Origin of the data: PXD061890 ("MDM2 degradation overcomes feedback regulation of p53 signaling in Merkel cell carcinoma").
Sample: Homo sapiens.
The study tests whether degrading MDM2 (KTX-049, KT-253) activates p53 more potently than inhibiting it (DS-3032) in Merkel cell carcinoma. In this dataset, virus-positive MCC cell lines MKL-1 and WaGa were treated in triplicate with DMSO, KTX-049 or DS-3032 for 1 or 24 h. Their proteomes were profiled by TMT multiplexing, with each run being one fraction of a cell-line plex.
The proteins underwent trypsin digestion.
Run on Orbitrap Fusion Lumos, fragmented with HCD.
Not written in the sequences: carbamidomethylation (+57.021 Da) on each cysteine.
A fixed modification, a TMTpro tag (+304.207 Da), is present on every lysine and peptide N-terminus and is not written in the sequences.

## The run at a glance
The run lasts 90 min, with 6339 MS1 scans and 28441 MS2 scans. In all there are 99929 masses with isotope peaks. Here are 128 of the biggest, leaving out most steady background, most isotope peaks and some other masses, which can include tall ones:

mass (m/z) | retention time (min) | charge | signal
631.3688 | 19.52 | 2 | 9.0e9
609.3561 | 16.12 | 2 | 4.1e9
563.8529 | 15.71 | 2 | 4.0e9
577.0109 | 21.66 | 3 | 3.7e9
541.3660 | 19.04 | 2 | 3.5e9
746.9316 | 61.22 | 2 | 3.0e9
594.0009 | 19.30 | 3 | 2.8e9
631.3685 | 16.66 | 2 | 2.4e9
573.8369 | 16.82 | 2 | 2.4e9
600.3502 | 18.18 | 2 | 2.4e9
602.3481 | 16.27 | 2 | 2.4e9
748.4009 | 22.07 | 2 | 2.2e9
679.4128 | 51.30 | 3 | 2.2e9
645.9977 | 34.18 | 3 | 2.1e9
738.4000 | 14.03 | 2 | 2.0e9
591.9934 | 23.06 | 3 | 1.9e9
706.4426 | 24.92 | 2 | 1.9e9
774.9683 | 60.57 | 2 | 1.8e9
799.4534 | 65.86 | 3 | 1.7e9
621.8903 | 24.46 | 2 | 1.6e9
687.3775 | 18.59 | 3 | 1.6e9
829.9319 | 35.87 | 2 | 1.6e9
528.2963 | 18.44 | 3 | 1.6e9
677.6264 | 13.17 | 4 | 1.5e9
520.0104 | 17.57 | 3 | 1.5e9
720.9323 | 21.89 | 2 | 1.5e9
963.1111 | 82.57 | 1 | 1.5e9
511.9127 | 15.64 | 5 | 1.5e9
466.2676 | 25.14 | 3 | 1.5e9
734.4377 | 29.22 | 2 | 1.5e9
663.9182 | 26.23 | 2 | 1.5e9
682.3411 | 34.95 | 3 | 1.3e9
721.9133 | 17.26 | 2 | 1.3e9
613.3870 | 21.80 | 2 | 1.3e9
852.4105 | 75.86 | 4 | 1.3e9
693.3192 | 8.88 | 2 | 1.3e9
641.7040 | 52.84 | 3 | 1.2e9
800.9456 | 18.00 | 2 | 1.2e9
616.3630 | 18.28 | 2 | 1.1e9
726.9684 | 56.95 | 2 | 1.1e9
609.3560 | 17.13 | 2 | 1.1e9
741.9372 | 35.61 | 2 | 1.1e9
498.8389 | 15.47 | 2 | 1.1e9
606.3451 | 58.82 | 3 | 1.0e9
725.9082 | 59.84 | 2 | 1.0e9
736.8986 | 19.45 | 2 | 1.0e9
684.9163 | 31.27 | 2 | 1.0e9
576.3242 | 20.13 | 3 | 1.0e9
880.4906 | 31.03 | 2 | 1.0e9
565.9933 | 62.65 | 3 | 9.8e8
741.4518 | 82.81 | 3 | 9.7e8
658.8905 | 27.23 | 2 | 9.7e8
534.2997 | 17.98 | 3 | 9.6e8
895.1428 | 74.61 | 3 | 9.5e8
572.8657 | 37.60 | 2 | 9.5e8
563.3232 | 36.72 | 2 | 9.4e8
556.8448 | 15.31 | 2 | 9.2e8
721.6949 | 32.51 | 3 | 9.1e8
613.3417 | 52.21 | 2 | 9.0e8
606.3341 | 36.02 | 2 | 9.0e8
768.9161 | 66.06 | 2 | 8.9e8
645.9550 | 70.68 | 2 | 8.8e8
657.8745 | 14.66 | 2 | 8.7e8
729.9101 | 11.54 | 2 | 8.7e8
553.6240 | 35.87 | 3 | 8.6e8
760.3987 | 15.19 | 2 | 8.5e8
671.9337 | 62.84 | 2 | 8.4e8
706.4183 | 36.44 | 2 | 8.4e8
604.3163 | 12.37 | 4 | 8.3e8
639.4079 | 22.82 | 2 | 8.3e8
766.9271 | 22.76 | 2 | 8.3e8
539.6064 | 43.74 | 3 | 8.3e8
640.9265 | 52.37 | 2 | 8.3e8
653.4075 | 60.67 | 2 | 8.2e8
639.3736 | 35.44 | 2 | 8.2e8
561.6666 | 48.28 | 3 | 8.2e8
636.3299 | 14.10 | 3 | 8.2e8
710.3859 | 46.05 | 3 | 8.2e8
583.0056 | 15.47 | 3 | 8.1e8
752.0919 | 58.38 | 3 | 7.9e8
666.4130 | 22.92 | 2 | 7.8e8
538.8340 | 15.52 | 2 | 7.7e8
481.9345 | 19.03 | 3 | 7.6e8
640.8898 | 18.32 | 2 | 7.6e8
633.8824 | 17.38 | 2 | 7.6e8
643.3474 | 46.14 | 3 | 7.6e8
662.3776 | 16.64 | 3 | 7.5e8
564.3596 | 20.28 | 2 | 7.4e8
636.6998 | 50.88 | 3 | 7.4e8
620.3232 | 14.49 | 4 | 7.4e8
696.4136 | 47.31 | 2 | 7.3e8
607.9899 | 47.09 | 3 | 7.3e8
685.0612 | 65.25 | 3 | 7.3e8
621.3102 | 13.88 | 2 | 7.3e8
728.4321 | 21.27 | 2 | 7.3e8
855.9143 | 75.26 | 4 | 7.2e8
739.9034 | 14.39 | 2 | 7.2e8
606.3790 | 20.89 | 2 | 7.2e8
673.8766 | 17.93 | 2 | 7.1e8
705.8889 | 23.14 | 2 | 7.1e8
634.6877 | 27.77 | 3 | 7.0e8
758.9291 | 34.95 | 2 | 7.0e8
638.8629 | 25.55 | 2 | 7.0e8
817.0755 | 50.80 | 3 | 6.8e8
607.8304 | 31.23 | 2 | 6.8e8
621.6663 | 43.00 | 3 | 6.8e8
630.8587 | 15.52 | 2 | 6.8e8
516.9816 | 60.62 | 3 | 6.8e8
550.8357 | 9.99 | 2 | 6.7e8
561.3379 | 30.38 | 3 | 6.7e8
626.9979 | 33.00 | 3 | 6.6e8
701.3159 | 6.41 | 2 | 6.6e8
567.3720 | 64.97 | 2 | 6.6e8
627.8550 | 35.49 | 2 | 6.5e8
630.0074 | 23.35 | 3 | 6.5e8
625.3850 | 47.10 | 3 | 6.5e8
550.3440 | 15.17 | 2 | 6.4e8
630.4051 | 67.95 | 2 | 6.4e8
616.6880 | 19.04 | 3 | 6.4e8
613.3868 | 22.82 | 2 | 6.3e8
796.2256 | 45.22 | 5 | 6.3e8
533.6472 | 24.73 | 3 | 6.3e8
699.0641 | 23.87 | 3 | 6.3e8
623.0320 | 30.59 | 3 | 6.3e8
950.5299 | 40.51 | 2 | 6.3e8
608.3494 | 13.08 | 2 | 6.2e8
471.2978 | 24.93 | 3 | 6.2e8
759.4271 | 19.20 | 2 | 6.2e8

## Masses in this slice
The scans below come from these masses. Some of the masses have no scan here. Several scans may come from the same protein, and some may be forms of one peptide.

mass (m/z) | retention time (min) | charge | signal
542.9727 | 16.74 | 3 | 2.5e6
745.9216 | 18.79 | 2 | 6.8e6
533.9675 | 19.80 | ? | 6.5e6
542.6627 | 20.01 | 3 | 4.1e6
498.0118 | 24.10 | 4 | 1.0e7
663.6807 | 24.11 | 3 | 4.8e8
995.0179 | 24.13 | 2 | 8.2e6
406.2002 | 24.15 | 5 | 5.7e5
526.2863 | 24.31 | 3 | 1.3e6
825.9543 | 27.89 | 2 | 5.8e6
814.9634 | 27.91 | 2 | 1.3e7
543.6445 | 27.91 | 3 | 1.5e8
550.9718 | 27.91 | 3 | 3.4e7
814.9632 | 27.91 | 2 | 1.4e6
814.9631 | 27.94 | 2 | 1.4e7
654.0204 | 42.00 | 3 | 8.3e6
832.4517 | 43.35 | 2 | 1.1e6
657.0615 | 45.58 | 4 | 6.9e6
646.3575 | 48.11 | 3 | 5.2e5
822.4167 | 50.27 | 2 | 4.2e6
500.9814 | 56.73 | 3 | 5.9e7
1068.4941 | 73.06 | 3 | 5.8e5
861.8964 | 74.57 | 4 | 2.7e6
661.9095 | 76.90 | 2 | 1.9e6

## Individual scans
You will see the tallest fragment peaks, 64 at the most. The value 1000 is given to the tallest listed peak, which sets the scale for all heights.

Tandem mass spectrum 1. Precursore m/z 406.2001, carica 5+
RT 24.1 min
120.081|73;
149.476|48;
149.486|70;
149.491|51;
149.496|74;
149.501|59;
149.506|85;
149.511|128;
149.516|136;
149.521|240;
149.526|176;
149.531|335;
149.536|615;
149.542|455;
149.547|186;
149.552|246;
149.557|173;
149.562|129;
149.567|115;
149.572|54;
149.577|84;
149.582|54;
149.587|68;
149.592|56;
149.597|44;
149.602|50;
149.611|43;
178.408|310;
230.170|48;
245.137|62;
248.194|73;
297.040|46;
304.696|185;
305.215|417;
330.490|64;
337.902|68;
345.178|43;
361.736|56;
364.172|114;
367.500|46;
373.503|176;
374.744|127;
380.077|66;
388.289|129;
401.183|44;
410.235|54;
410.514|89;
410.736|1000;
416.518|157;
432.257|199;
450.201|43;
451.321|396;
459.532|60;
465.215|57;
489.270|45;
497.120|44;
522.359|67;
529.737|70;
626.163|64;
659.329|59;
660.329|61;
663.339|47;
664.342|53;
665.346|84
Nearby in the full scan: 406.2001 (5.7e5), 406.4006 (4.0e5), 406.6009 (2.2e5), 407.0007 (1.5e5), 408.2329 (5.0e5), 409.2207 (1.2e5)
Ions assigned: y1 at 451.321; y2 at 522.359; y3 2+ at 345.178; b2 2+ at 304.696; b4 2+ at 410.736; y4-NH3 2+ at 401.183; y5-H2O 2+ at 465.215; y6-H2O 2+ at 529.737; int(EEE[Cation:Ca]A) at 497.120; imm. F at 120.081; cleaved tag at 305.215
Leading candidate: FRPDMEEEEAK and a calcium ion in place of two protons (+37.947 Da), position not fixed by the fragments (prob. 90%)
Protein: Proteasome subunit beta type-7 (PSMB7, Q99436)

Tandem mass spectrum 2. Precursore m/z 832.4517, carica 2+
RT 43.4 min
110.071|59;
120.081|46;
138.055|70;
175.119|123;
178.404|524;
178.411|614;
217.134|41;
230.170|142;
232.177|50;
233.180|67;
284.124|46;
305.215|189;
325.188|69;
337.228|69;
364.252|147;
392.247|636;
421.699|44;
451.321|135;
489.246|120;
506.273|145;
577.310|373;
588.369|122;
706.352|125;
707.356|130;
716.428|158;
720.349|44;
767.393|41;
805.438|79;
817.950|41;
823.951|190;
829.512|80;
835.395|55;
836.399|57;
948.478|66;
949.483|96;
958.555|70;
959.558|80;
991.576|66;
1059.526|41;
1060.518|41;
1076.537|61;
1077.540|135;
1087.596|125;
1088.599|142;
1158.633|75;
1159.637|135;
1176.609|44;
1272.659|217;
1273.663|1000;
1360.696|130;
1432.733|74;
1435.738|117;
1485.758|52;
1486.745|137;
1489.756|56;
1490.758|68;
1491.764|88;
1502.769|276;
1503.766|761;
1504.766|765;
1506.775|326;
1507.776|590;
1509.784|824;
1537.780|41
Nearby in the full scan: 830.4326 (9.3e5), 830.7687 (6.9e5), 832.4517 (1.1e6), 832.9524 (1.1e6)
Ions assigned: y1 at 175.119; y4 at 506.273; y5 at 577.310; y6 at 706.352; y7 at 835.395; y8 at 948.478; y9 at 1076.537; y11 at 1272.659; b1 at 392.247; b3 at 588.369; b4 at 716.428; b5 at 829.512; b6 at 958.555; b7 at 1087.596; b8 at 1158.633; y4-NH3 at 489.246; a1 at 364.252; int(PVQ) at 325.188; imm. F at 120.081; cleaved tag at 305.215; y7 M+1 at 836.399; b6 M+1 at 959.558; b7 M+1 at 1088.599
Leading candidate: SPVQLEEAPFSR (prob. 99%)
Protein: Protein phosphatase 1 regulatory subunit 12C (PPP1R12C, Q9BZL4)

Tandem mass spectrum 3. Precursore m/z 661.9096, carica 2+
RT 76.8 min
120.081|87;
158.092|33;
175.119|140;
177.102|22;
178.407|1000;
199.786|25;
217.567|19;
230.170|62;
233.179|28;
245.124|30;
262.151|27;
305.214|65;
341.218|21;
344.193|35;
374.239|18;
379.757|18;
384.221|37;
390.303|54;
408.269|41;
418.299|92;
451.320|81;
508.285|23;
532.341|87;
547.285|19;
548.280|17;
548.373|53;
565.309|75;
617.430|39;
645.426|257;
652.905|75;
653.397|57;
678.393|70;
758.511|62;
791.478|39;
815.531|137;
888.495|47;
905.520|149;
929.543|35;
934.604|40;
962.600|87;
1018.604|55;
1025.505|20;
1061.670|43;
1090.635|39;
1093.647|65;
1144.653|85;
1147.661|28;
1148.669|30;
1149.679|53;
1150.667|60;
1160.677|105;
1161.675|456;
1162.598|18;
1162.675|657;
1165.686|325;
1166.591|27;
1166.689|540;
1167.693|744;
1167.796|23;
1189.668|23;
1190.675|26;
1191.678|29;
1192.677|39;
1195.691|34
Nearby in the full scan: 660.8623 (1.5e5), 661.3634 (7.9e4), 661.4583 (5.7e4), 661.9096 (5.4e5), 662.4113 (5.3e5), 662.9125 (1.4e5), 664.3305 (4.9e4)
Ions assigned: y1 at 175.119; y2 at 262.151; y4 at 508.285; y5 at 565.309; y6 at 678.393; y7 at 791.478; y8 at 905.520; b1 at 418.299; b2 at 532.341; b3 at 645.426; b4 at 758.511; b5 at 815.531; b6 at 962.600; b7 at 1061.670; y1-NH3 at 158.092; y2-NH3 at 245.124; y3-NH3 at 344.193; y5-NH3 at 548.280; y8-NH3 at 888.495; a1 at 390.303; a3 at 617.430; a6 at 934.604; precursor-H2O 2+ at 652.905; precursor-NH3 2+ at 653.397; int(NLI) at 341.218; imm. F at 120.081; cleaved tag at 305.214
Leading candidate: LNLIGFVSR (prob. 99%)
Protein: Biliverdin reductase A (BLVRA, P53004)

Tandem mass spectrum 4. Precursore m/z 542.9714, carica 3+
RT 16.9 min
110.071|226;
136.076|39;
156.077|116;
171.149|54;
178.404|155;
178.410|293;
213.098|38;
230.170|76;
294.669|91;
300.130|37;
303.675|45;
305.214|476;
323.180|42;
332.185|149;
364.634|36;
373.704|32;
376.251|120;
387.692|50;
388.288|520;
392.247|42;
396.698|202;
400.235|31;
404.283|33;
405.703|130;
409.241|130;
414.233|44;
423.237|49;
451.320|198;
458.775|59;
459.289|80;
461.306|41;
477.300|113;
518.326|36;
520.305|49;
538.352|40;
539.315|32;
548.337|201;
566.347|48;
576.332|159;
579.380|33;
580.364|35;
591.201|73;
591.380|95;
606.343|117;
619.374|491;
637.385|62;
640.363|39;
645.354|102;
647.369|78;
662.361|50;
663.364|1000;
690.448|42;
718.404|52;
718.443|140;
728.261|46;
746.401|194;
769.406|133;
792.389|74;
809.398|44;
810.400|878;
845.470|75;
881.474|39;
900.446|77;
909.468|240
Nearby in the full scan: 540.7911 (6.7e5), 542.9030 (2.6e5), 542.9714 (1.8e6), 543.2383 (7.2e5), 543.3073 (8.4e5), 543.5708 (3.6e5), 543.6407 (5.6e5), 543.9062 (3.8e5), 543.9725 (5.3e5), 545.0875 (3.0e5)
Ions assigned: -
Leading candidate: not identified

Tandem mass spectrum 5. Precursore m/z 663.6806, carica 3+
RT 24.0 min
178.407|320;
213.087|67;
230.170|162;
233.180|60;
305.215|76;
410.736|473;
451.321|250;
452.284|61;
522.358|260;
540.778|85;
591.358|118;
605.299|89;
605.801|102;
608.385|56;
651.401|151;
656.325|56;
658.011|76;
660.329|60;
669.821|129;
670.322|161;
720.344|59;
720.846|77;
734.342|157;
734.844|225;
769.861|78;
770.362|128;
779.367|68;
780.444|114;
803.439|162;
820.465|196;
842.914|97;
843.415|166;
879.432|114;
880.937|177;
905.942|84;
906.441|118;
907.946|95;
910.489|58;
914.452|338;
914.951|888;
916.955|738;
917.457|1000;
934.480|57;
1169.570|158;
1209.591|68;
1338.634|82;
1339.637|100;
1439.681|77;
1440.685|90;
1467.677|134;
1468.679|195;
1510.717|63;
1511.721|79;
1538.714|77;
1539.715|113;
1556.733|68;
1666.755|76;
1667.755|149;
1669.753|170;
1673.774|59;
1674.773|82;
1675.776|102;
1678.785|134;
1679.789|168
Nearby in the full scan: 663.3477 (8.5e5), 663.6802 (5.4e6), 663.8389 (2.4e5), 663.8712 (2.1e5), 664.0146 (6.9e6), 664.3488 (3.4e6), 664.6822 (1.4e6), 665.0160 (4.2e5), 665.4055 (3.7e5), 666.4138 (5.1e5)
Compared with scan 1, this peptide measures about 37.94 Da lighter. The peaks in common include that scan's b4 2+, y1 and y2.
Ions assigned: y1 at 451.321; y2 at 522.358; y3 at 651.401; y4 at 780.444; y7 at 1169.570; b1 at 452.284; b2 at 608.385; b4 at 820.465; b4 2+ at 410.736; b6 2+ at 540.778; b7 at 1209.591; b7 2+ at 605.299; b8 at 1338.634; b8 2+ at 669.821; b9 at 1467.677; b9 2+ at 734.342; b10 at 1538.714; b10 2+ at 769.861; b2-NH3 at 591.358; b4-NH3 at 803.439; b5-NH3 at 934.480; a9 at 1439.681; a10 at 1510.717; precursor-NH3 3+ at 658.011; cleaved tag at 305.215; b7 2+ M+1 at 605.801; b8 2+ M+1 at 670.322; b9 2+ M+1 at 734.844; b10 2+ M+1 at 770.362; b8 M+1 at 1339.637; a9 M+1 at 1440.685; b9 M+1 at 1468.679; a10 M+1 at 1511.721; b10 M+1 at 1539.715
Leading candidate: FRPDMEEEEAK (prob. 99%)
Protein: Proteasome subunit beta type-7 (PSMB7, Q99436)

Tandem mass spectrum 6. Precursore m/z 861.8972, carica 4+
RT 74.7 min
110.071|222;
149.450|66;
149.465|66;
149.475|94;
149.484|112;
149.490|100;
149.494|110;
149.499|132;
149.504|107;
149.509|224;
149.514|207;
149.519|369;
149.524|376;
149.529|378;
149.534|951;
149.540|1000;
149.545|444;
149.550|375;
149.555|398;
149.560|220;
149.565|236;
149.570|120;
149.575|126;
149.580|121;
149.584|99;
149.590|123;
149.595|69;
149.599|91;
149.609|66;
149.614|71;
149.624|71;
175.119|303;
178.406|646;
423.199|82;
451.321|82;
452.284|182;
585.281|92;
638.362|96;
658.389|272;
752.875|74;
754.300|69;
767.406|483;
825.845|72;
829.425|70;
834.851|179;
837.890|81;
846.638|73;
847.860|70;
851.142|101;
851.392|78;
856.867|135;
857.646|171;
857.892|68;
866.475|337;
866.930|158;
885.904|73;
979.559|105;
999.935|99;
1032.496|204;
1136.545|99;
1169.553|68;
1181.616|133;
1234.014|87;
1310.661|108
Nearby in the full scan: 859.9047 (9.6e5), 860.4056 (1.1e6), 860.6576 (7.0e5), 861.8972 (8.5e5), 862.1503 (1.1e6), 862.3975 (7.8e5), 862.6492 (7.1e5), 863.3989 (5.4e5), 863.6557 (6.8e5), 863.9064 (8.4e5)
Ions assigned: -
Leading candidate: none found

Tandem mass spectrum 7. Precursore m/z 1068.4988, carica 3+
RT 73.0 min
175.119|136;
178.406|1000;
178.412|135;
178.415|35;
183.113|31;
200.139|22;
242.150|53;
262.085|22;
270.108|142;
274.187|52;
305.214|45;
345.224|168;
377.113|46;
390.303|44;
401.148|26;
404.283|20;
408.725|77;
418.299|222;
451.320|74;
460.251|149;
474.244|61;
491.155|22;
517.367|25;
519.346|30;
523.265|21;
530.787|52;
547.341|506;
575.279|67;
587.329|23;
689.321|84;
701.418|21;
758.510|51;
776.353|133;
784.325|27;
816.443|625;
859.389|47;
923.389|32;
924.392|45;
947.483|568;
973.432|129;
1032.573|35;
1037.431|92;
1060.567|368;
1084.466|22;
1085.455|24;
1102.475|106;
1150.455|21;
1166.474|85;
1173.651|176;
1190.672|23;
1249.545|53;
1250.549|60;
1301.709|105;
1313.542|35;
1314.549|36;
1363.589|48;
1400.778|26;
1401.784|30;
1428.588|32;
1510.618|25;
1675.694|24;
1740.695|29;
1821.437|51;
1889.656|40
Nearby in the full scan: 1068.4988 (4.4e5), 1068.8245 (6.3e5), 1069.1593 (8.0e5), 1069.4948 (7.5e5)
Ions assigned: y1 at 175.119; y2 at 274.187; y3 at 345.224; y4 at 460.251; y5 at 575.279; y6 at 689.321; y7 at 776.353; y8 at 923.389; y9 at 1037.431; y10 at 1166.474; y11 at 1313.542; b1 at 418.299; b2 at 547.341; b4 at 701.418; b5 at 816.443; b6 at 947.483; b7 at 1060.567; b8 at 1173.651; b9 at 1301.709; b10 at 1400.778; y8-CH4SO at 859.389; y9-CH4SO at 973.432; y10-CH4SO at 1102.475; y11-CH4SO at 1249.545; y12-CH4SO at 1363.589; y13-CH4SO at 1510.618; a1 at 390.303; a2 at 519.346; a7 at 1032.573; int(LQ) at 242.150; int(M[Oxidation]N) at 262.085; int(PGD) at 270.108; int(NDM[Oxidation]) at 377.113; int(PGDM) at 401.148; int(NDM[Oxidation]N) at 491.155; cleaved tag at 305.214; y11-CH4SO M+1 at 1250.549; y11 M+1 at 1314.549; b10 M+1 at 1401.784
Leading candidate: IEPGDMLLQVNDM[Oxidation]NFENM[Oxidation]SNDDAVR (prob. 90%)
Protein: Segment polarity protein dishevelled homolog DVL-2 (DVL2, O14641)

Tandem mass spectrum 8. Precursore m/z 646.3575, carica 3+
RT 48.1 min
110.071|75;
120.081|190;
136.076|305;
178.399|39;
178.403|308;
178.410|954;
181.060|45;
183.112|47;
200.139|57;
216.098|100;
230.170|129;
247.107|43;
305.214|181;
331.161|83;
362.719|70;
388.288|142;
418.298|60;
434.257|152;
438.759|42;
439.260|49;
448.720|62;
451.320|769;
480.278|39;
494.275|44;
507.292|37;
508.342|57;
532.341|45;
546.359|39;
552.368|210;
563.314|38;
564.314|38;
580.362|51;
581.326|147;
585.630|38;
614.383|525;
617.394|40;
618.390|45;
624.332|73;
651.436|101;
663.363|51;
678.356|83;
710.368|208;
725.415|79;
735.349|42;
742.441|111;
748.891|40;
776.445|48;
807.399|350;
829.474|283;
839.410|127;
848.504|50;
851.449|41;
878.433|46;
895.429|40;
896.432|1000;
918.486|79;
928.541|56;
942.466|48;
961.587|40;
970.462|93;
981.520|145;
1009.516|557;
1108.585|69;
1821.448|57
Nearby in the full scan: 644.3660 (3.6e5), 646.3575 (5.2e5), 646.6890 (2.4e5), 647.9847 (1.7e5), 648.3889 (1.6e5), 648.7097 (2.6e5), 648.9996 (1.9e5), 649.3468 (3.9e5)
Ions assigned: y1 at 451.320; y2 at 614.383; y3 at 742.441; y4 at 829.474; y5 at 928.541; b1 at 434.257; b2 at 581.326; b3 at 710.368; b4 at 839.410; b5 at 896.432; b6 at 1009.516; b7 at 1108.585; y3-NH3 at 725.415; b2-H2O at 563.314; a6 at 981.520; int(SQ) at 216.098; imm. F at 120.081; imm. Y at 136.076; cleaved tag at 305.214
Leading candidate: EFEEGLVSQYK (prob. 99%)
Protein: Nucleolar complex protein 3 homolog (NOC3L, Q8WTT2)

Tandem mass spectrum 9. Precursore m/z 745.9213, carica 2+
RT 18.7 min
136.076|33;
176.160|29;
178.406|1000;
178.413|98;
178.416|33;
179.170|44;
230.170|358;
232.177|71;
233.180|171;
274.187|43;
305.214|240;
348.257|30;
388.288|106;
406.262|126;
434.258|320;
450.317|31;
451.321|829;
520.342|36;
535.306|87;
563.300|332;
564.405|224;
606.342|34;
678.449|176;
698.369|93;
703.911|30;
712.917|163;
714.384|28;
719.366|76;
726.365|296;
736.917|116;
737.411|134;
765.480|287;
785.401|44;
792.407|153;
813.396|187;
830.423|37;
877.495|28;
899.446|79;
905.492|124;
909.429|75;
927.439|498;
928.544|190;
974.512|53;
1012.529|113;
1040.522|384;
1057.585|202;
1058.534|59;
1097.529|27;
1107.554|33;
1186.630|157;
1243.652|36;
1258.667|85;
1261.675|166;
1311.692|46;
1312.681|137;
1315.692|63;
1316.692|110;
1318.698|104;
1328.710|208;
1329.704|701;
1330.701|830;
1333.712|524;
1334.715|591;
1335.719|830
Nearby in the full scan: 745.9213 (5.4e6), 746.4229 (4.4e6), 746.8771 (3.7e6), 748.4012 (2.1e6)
Ions assigned: y1 at 451.321; y2 at 564.405; y3 at 678.449; y4 at 765.480; y5 at 928.544; y6 at 1057.585; b1 at 434.258; b2 at 563.300; b3 at 726.365; b4 at 813.396; b5 at 927.439; b6 at 1040.522; b5-H2O at 909.429; a1 at 406.262; a2 at 535.306; a3 at 698.369; a4 at 785.401; a5 at 899.446; a6 at 1012.529; precursor-H2O 2+ at 736.917; precursor-NH3 2+ at 737.411; imm. Y at 136.076; cleaved tag at 305.214
Leading candidate: EEYSNLK (prob. 99%)
Protein: Attractin (ATRN, O75882)

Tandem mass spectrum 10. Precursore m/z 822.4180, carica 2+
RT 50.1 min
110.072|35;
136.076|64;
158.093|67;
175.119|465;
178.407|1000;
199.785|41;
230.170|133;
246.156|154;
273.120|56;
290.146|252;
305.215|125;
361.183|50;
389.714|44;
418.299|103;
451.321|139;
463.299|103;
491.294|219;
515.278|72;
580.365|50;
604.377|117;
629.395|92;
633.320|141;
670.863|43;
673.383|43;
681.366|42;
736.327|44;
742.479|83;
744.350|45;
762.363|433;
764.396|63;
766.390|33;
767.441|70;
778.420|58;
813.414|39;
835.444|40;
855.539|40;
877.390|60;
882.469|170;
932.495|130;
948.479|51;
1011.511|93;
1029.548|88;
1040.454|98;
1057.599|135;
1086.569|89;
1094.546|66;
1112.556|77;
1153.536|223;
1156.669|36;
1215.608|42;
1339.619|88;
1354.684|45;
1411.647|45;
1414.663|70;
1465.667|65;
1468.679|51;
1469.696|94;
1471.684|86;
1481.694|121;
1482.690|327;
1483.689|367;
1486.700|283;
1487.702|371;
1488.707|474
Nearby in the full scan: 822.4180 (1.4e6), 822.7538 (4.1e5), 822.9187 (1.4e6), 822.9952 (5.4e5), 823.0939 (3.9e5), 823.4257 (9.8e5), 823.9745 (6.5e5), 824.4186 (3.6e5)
Ions assigned: y1 at 175.119; y2 at 290.146; y5 at 633.320; y6 at 762.363; y7 at 877.390; y8 at 1040.454; y9 at 1153.536; b1 at 491.294; b2 at 604.377; b3 at 767.441; b4 at 882.469; b5 at 1011.511; b6 at 1112.556; b8 at 1354.684; y1-NH3 at 158.093; y2-NH3 at 273.120; y6-H2O at 744.350; b6-H2O at 1094.546; a1 at 463.299; precursor-H2O 2+ at 813.414; imm. Y at 136.076; cleaved tag at 305.215
Leading candidate: WLYDETLEDR (prob. 99%)
Protein: Dimethyladenosine transferase 2, mitochondrial (TFB2M, Q9H5Q4)

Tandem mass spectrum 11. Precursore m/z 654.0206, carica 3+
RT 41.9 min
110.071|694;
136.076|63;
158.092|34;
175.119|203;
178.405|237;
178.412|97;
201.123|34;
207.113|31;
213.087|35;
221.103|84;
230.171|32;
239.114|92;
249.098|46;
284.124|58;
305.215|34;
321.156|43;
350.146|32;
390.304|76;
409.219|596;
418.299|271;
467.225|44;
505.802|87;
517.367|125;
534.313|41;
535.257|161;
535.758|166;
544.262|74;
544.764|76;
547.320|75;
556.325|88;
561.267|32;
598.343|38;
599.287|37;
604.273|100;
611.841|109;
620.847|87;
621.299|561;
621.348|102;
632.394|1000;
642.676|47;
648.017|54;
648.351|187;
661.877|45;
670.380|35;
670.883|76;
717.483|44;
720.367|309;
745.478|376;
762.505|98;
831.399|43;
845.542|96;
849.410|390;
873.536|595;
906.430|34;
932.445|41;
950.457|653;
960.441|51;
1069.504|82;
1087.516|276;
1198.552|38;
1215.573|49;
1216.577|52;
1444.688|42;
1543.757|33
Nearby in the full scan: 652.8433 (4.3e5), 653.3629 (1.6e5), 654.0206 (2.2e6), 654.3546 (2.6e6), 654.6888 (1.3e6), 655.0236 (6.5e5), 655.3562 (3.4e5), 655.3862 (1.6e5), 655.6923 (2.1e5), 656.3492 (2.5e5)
Ions assigned: y1 at 175.119; y3 at 409.219; y5 at 621.299; y6 at 720.367; y7 at 849.410; y8 at 950.457; y9 at 1087.516; y9 2+ at 544.262; y10 at 1215.573; b1 at 418.299; b2 at 517.367; b3 at 632.394; b4 at 745.478; b5 at 873.536; b6 2+ at 505.802; b7 2+ at 556.325; b8 2+ at 620.847; b9 2+ at 670.380; y1-NH3 at 158.092; y2-NH3 at 321.156; y5-NH3 at 604.273; y7-H2O at 831.399; y8-H2O at 932.445; y9-H2O at 1069.504; y9-H2O 2+ at 535.257; y10-NH3 at 1198.552; y10-H2O 2+ at 599.287; b7-H2O 2+ at 547.320; b8-H2O 2+ at 611.841; a1 at 390.304; a4 at 717.483; a5 at 845.542; precursor-H2O 3+ at 648.017; precursor-NH3 3+ at 648.351; int(PD) at 213.087; int(HT-H2O) at 221.103; int(HT) at 239.114; int(PDA) at 284.124; int(HTEV) at 467.225; imm. H at 110.071; imm. Y at 136.076; cleaved tag at 305.215; y9-H2O 2+ M+1 at 535.758; y9 2+ M+1 at 544.764; b8 2+ M+1 at 621.348; y10 M+1 at 1216.577
Leading candidate: IVDLQHTEVPDAYR (prob. 99%)
Protein: Protein NATD1 (NATD1, Q8N6N6)

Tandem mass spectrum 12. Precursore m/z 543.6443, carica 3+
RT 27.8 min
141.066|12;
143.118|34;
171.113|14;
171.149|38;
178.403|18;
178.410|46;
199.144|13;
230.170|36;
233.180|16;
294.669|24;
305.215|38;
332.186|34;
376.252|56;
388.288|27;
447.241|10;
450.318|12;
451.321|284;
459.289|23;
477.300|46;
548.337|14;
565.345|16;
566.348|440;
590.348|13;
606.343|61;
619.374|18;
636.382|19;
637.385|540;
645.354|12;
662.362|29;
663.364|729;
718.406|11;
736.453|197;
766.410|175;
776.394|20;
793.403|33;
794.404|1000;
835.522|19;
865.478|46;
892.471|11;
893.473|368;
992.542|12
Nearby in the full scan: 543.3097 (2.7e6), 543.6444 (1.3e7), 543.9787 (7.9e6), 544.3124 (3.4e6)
Ions assigned: y1 at 451.321; y2 at 566.348; y3 at 637.385; y4 at 736.453; y5 at 835.522; b1 at 376.252; b2 at 477.300; b3 at 606.343; b4 at 663.364; b5 at 794.404; b6 at 893.473; b7 at 992.542; y2-H2O at 548.337; y3-H2O at 619.374; b2-H2O at 459.289; b4-H2O at 645.354; b5-H2O at 776.394; a5 at 766.410; a6 at 865.478; int(VA-CO) at 143.118; int(VA) at 171.113; int(VV-CO) at 171.149; int(VV) at 199.144; cleaved tag at 305.215
Leading candidate: ATEGMVVADK (prob. 99%)
Protein: Proteasome subunit beta type-7 (PSMB7, Q99436)

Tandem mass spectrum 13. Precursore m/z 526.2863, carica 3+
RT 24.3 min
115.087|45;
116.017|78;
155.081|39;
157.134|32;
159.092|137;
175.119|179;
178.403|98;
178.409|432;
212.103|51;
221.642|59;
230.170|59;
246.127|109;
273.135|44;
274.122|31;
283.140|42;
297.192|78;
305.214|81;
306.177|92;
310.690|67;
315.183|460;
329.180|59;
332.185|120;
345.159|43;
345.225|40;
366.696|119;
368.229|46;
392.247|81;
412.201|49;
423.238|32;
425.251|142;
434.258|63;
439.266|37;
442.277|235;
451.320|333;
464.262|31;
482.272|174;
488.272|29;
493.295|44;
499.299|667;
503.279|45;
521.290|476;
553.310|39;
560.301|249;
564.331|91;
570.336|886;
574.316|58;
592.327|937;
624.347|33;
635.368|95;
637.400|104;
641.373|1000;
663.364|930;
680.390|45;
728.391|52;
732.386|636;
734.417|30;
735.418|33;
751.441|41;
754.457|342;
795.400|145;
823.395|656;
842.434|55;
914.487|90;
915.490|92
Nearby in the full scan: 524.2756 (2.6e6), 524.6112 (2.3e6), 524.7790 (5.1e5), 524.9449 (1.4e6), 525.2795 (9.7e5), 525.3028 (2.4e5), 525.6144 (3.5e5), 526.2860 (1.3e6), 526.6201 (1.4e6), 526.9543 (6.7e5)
Ions assigned: y1 at 175.119; y3 at 345.225; y4 at 442.277; y4 2+ at 221.642; y5 at 499.299; y6 at 570.336; y7 at 641.373; y8 at 754.457; y9 at 914.487; y10 3+ at 329.180; b1 at 392.247; b2 at 521.290; b3 at 592.327; b4 at 663.364; b5 at 823.395; y4-NH3 at 425.251; y5-NH3 at 482.272; y6-NH3 at 553.310; y7-NH3 at 624.347; b2-H2O at 503.279; b3-H2O at 574.316; a2 at 493.295; a3 at 564.331; a4 at 635.368; a5 at 795.400; int(GP) at 155.081; int(GPG) at 212.103; int(CL-CO) at 246.127; int(CL) at 274.122; int(AGPG) at 283.140; int(ACL) at 345.159; cleaved tag at 305.214; y9 M+1 at 915.490
Leading candidate: SEAACLAAGPGIR (prob. 99%)
Protein: Attractin (ATRN, O75882)

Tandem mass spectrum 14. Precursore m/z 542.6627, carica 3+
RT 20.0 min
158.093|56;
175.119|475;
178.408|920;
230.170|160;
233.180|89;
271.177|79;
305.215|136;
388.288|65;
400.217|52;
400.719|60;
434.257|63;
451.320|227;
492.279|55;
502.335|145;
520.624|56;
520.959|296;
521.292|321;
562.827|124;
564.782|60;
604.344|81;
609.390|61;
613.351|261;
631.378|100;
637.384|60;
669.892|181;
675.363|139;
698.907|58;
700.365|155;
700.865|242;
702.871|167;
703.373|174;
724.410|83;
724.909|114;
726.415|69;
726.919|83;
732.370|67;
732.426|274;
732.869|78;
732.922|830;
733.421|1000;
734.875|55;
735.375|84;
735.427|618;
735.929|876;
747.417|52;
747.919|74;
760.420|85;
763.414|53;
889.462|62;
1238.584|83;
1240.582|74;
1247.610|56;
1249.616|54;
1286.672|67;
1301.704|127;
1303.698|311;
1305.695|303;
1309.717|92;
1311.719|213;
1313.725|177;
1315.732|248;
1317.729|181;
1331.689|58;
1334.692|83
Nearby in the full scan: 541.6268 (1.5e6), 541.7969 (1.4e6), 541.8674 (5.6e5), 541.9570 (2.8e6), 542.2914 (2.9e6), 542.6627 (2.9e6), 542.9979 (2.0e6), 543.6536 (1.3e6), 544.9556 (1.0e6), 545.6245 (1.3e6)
Ions assigned: y1 at 175.119; y4 at 502.335; y5 at 631.378; y6 at 760.420; y7 at 889.462; b4 2+ at 562.827; b5 2+ at 613.351; b6 2+ at 669.892; y1-NH3 at 158.093; y2-NH3 at 271.177; b5-H2O 2+ at 604.344; cleaved tag at 305.215
Leading candidate: KEEETLLR (prob. 90%)
Protein: snRNA-activating protein complex subunit 5 (SNAPC5, O75971)

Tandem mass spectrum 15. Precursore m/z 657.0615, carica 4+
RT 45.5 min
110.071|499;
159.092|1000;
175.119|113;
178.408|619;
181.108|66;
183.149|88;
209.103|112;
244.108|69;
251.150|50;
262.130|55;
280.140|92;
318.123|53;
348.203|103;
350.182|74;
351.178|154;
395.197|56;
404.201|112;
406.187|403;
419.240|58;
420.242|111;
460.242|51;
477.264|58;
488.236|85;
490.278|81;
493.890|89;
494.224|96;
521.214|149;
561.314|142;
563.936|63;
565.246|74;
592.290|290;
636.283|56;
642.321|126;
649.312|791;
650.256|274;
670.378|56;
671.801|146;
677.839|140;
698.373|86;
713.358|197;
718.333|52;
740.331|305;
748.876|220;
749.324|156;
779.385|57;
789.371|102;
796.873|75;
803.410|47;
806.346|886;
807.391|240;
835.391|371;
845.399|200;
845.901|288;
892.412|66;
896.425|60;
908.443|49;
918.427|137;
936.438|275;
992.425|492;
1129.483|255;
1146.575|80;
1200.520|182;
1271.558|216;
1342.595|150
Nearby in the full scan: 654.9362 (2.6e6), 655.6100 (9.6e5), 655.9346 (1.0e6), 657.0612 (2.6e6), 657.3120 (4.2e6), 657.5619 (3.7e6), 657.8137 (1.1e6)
Ions assigned: y1 at 175.119; y3 at 406.187; y4 at 521.214; y5 at 650.256; y6 at 749.324; y7 at 806.346; y8 at 992.425; y9 at 1129.483; y9 2+ at 565.246; y10 at 1200.520; y11 at 1271.558; y11 2+ at 636.283; y12 at 1342.595; y12 2+ at 671.801; y13 2+ at 740.331; y13 3+ at 493.890; y14 2+ at 796.873; y15 2+ at 845.399; y15 3+ at 563.936; b1 at 420.242; b2 at 477.264; b3 at 592.290; b4 at 649.312; b5 at 835.391; b6 at 936.438; b8 at 1146.575; b9 2+ at 642.321; b10 2+ at 677.839; b11 2+ at 713.358; b12 2+ at 748.876; y2-NH3 at 318.123; b6-H2O at 918.427; a5 at 807.391; a6 at 908.443; int(HA-CO) at 181.108; int(HA) at 209.103; int(GW) at 244.108; int(LH) at 251.150; int(HAA) at 280.140; int(PLH) at 348.203; int(HAAA) at 351.178; int(PLHA) at 419.240; int(PLHAA) at 490.278; int(PLHAAA) at 561.314; imm. H at 110.071; imm. W at 159.092; y13 3+ M+1 at 494.224; y15 2+ M+1 at 845.901
Leading candidate: DGDGWTPLHAAAHWGVEDACR (prob. 99%)
Protein: Protein phosphatase 1 regulatory subunit 12C (PPP1R12C, Q9BZL4)

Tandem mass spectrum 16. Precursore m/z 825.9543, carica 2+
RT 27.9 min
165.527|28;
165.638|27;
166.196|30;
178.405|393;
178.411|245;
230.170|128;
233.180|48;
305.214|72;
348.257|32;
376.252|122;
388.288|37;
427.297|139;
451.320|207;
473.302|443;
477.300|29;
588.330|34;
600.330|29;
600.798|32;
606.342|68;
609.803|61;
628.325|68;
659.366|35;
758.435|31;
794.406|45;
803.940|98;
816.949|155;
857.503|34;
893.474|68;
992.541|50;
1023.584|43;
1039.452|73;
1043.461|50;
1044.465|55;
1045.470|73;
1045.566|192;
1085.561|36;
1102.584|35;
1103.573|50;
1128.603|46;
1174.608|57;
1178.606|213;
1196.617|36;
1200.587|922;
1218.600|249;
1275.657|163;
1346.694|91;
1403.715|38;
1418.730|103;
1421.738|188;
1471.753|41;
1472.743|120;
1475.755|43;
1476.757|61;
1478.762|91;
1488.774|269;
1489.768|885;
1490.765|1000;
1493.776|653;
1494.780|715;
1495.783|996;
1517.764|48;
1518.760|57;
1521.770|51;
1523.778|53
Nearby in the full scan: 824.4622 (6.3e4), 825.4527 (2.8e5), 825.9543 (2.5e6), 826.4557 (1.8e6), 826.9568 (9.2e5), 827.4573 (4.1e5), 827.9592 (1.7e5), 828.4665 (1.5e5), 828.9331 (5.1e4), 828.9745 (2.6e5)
Relative to scan 12, this peptide measures about 21.98 Da heavier. Shared peaks include scan 12's b1, b2, b3, b5, b6, b7 and y1. Shifted by that mass: scan 12's y2 to 588.330, y3 to 659.366, y4 to 758.435, y5 to 857.503.
Ions assigned: y1 at 451.320; y2 at 588.330; y3 at 659.366; y4 at 758.435; y5 at 857.503; y7 at 1045.566; y8 at 1174.608; y9 at 1275.657; b1 at 376.252; b2 at 477.300; b3 at 606.342; b5 at 794.406; b6 at 893.474; b7 at 992.541; b9 at 1200.587; a1 at 348.257; precursor-H2O 2+ at 816.949; cleaved tag at 305.214
Leading candidate: ATEGMVVADK, carrying a sodium ion in place of a proton (+21.982 Da) at an undetermined site (prob. 90%)
Protein: Proteasome subunit beta type-7 (PSMB7, Q99436)

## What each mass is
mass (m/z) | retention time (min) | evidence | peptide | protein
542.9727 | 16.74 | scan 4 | unknown | -
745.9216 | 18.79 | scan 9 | EEYSNLK | ATRN
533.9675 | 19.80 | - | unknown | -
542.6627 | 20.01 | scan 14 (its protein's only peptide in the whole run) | KEEETLLR | SNAPC5 (rests on one peptide)
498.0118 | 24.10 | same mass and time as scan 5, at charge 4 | FRPDMEEEEAK | PSMB7
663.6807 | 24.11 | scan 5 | FRPDMEEEEAK | PSMB7
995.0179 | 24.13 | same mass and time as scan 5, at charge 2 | FRPDMEEEEAK | PSMB7
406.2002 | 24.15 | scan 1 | FRPDMEEEEAK plus a calcium ion in place of two protons (+37.947 Da), site not determined | PSMB7
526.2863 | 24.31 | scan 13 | SEAACLAAGPGIR | ATRN
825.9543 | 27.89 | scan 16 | ATEGMVVADK with a sodium ion in place of a proton (+21.982 Da) (unlocalised) | PSMB7
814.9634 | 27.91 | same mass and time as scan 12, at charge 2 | ATEGMVVADK | PSMB7
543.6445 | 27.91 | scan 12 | ATEGMVVADK | PSMB7
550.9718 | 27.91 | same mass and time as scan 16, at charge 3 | ATEGMVVADK plus a sodium ion in place of a proton (+21.982 Da), site not determined | PSMB7
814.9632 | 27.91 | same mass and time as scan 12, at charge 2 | ATEGMVVADK | PSMB7
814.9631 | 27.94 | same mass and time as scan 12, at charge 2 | ATEGMVVADK | PSMB7
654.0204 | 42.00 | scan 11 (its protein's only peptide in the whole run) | IVDLQHTEVPDAYR | NATD1 (rests on one peptide)
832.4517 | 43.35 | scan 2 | SPVQLEEAPFSR | PPP1R12C
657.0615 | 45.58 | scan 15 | DGDGWTPLHAAAHWGVEDACR | PPP1R12C
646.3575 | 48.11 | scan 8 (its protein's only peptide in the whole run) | EFEEGLVSQYK | NOC3L (rests on one peptide)
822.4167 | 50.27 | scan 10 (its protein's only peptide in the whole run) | WLYDETLEDR | TFB2M (rests on one peptide)
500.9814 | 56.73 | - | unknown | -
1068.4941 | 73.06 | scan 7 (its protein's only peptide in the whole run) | IEPGDMLLQVNDM[Oxidation]NFENM[Oxidation]SNDDAVR | DVL2 (rests on one peptide)
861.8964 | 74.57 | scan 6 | unknown | -
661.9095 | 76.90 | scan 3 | LNLIGFVSR | BLVRA

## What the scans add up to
- Scans 1, 5, 12 and 16: 2 peptides of Proteasome subunit beta type-7 (PSMB7, Q99436). These scans cover residues 63-72 and 185-195 of its 277 residues.
- Scans 2 and 15: 2 peptides of Protein phosphatase 1 regulatory subunit 12C (PPP1R12C, Q9BZL4). These scans cover residues 257-277 and 407-418 of its 782 residues.
- Scans 9 and 13: 2 peptides of Attractin (ATRN, O75882). These scans cover residues 332-338 and 653-665 of its 1429 residues.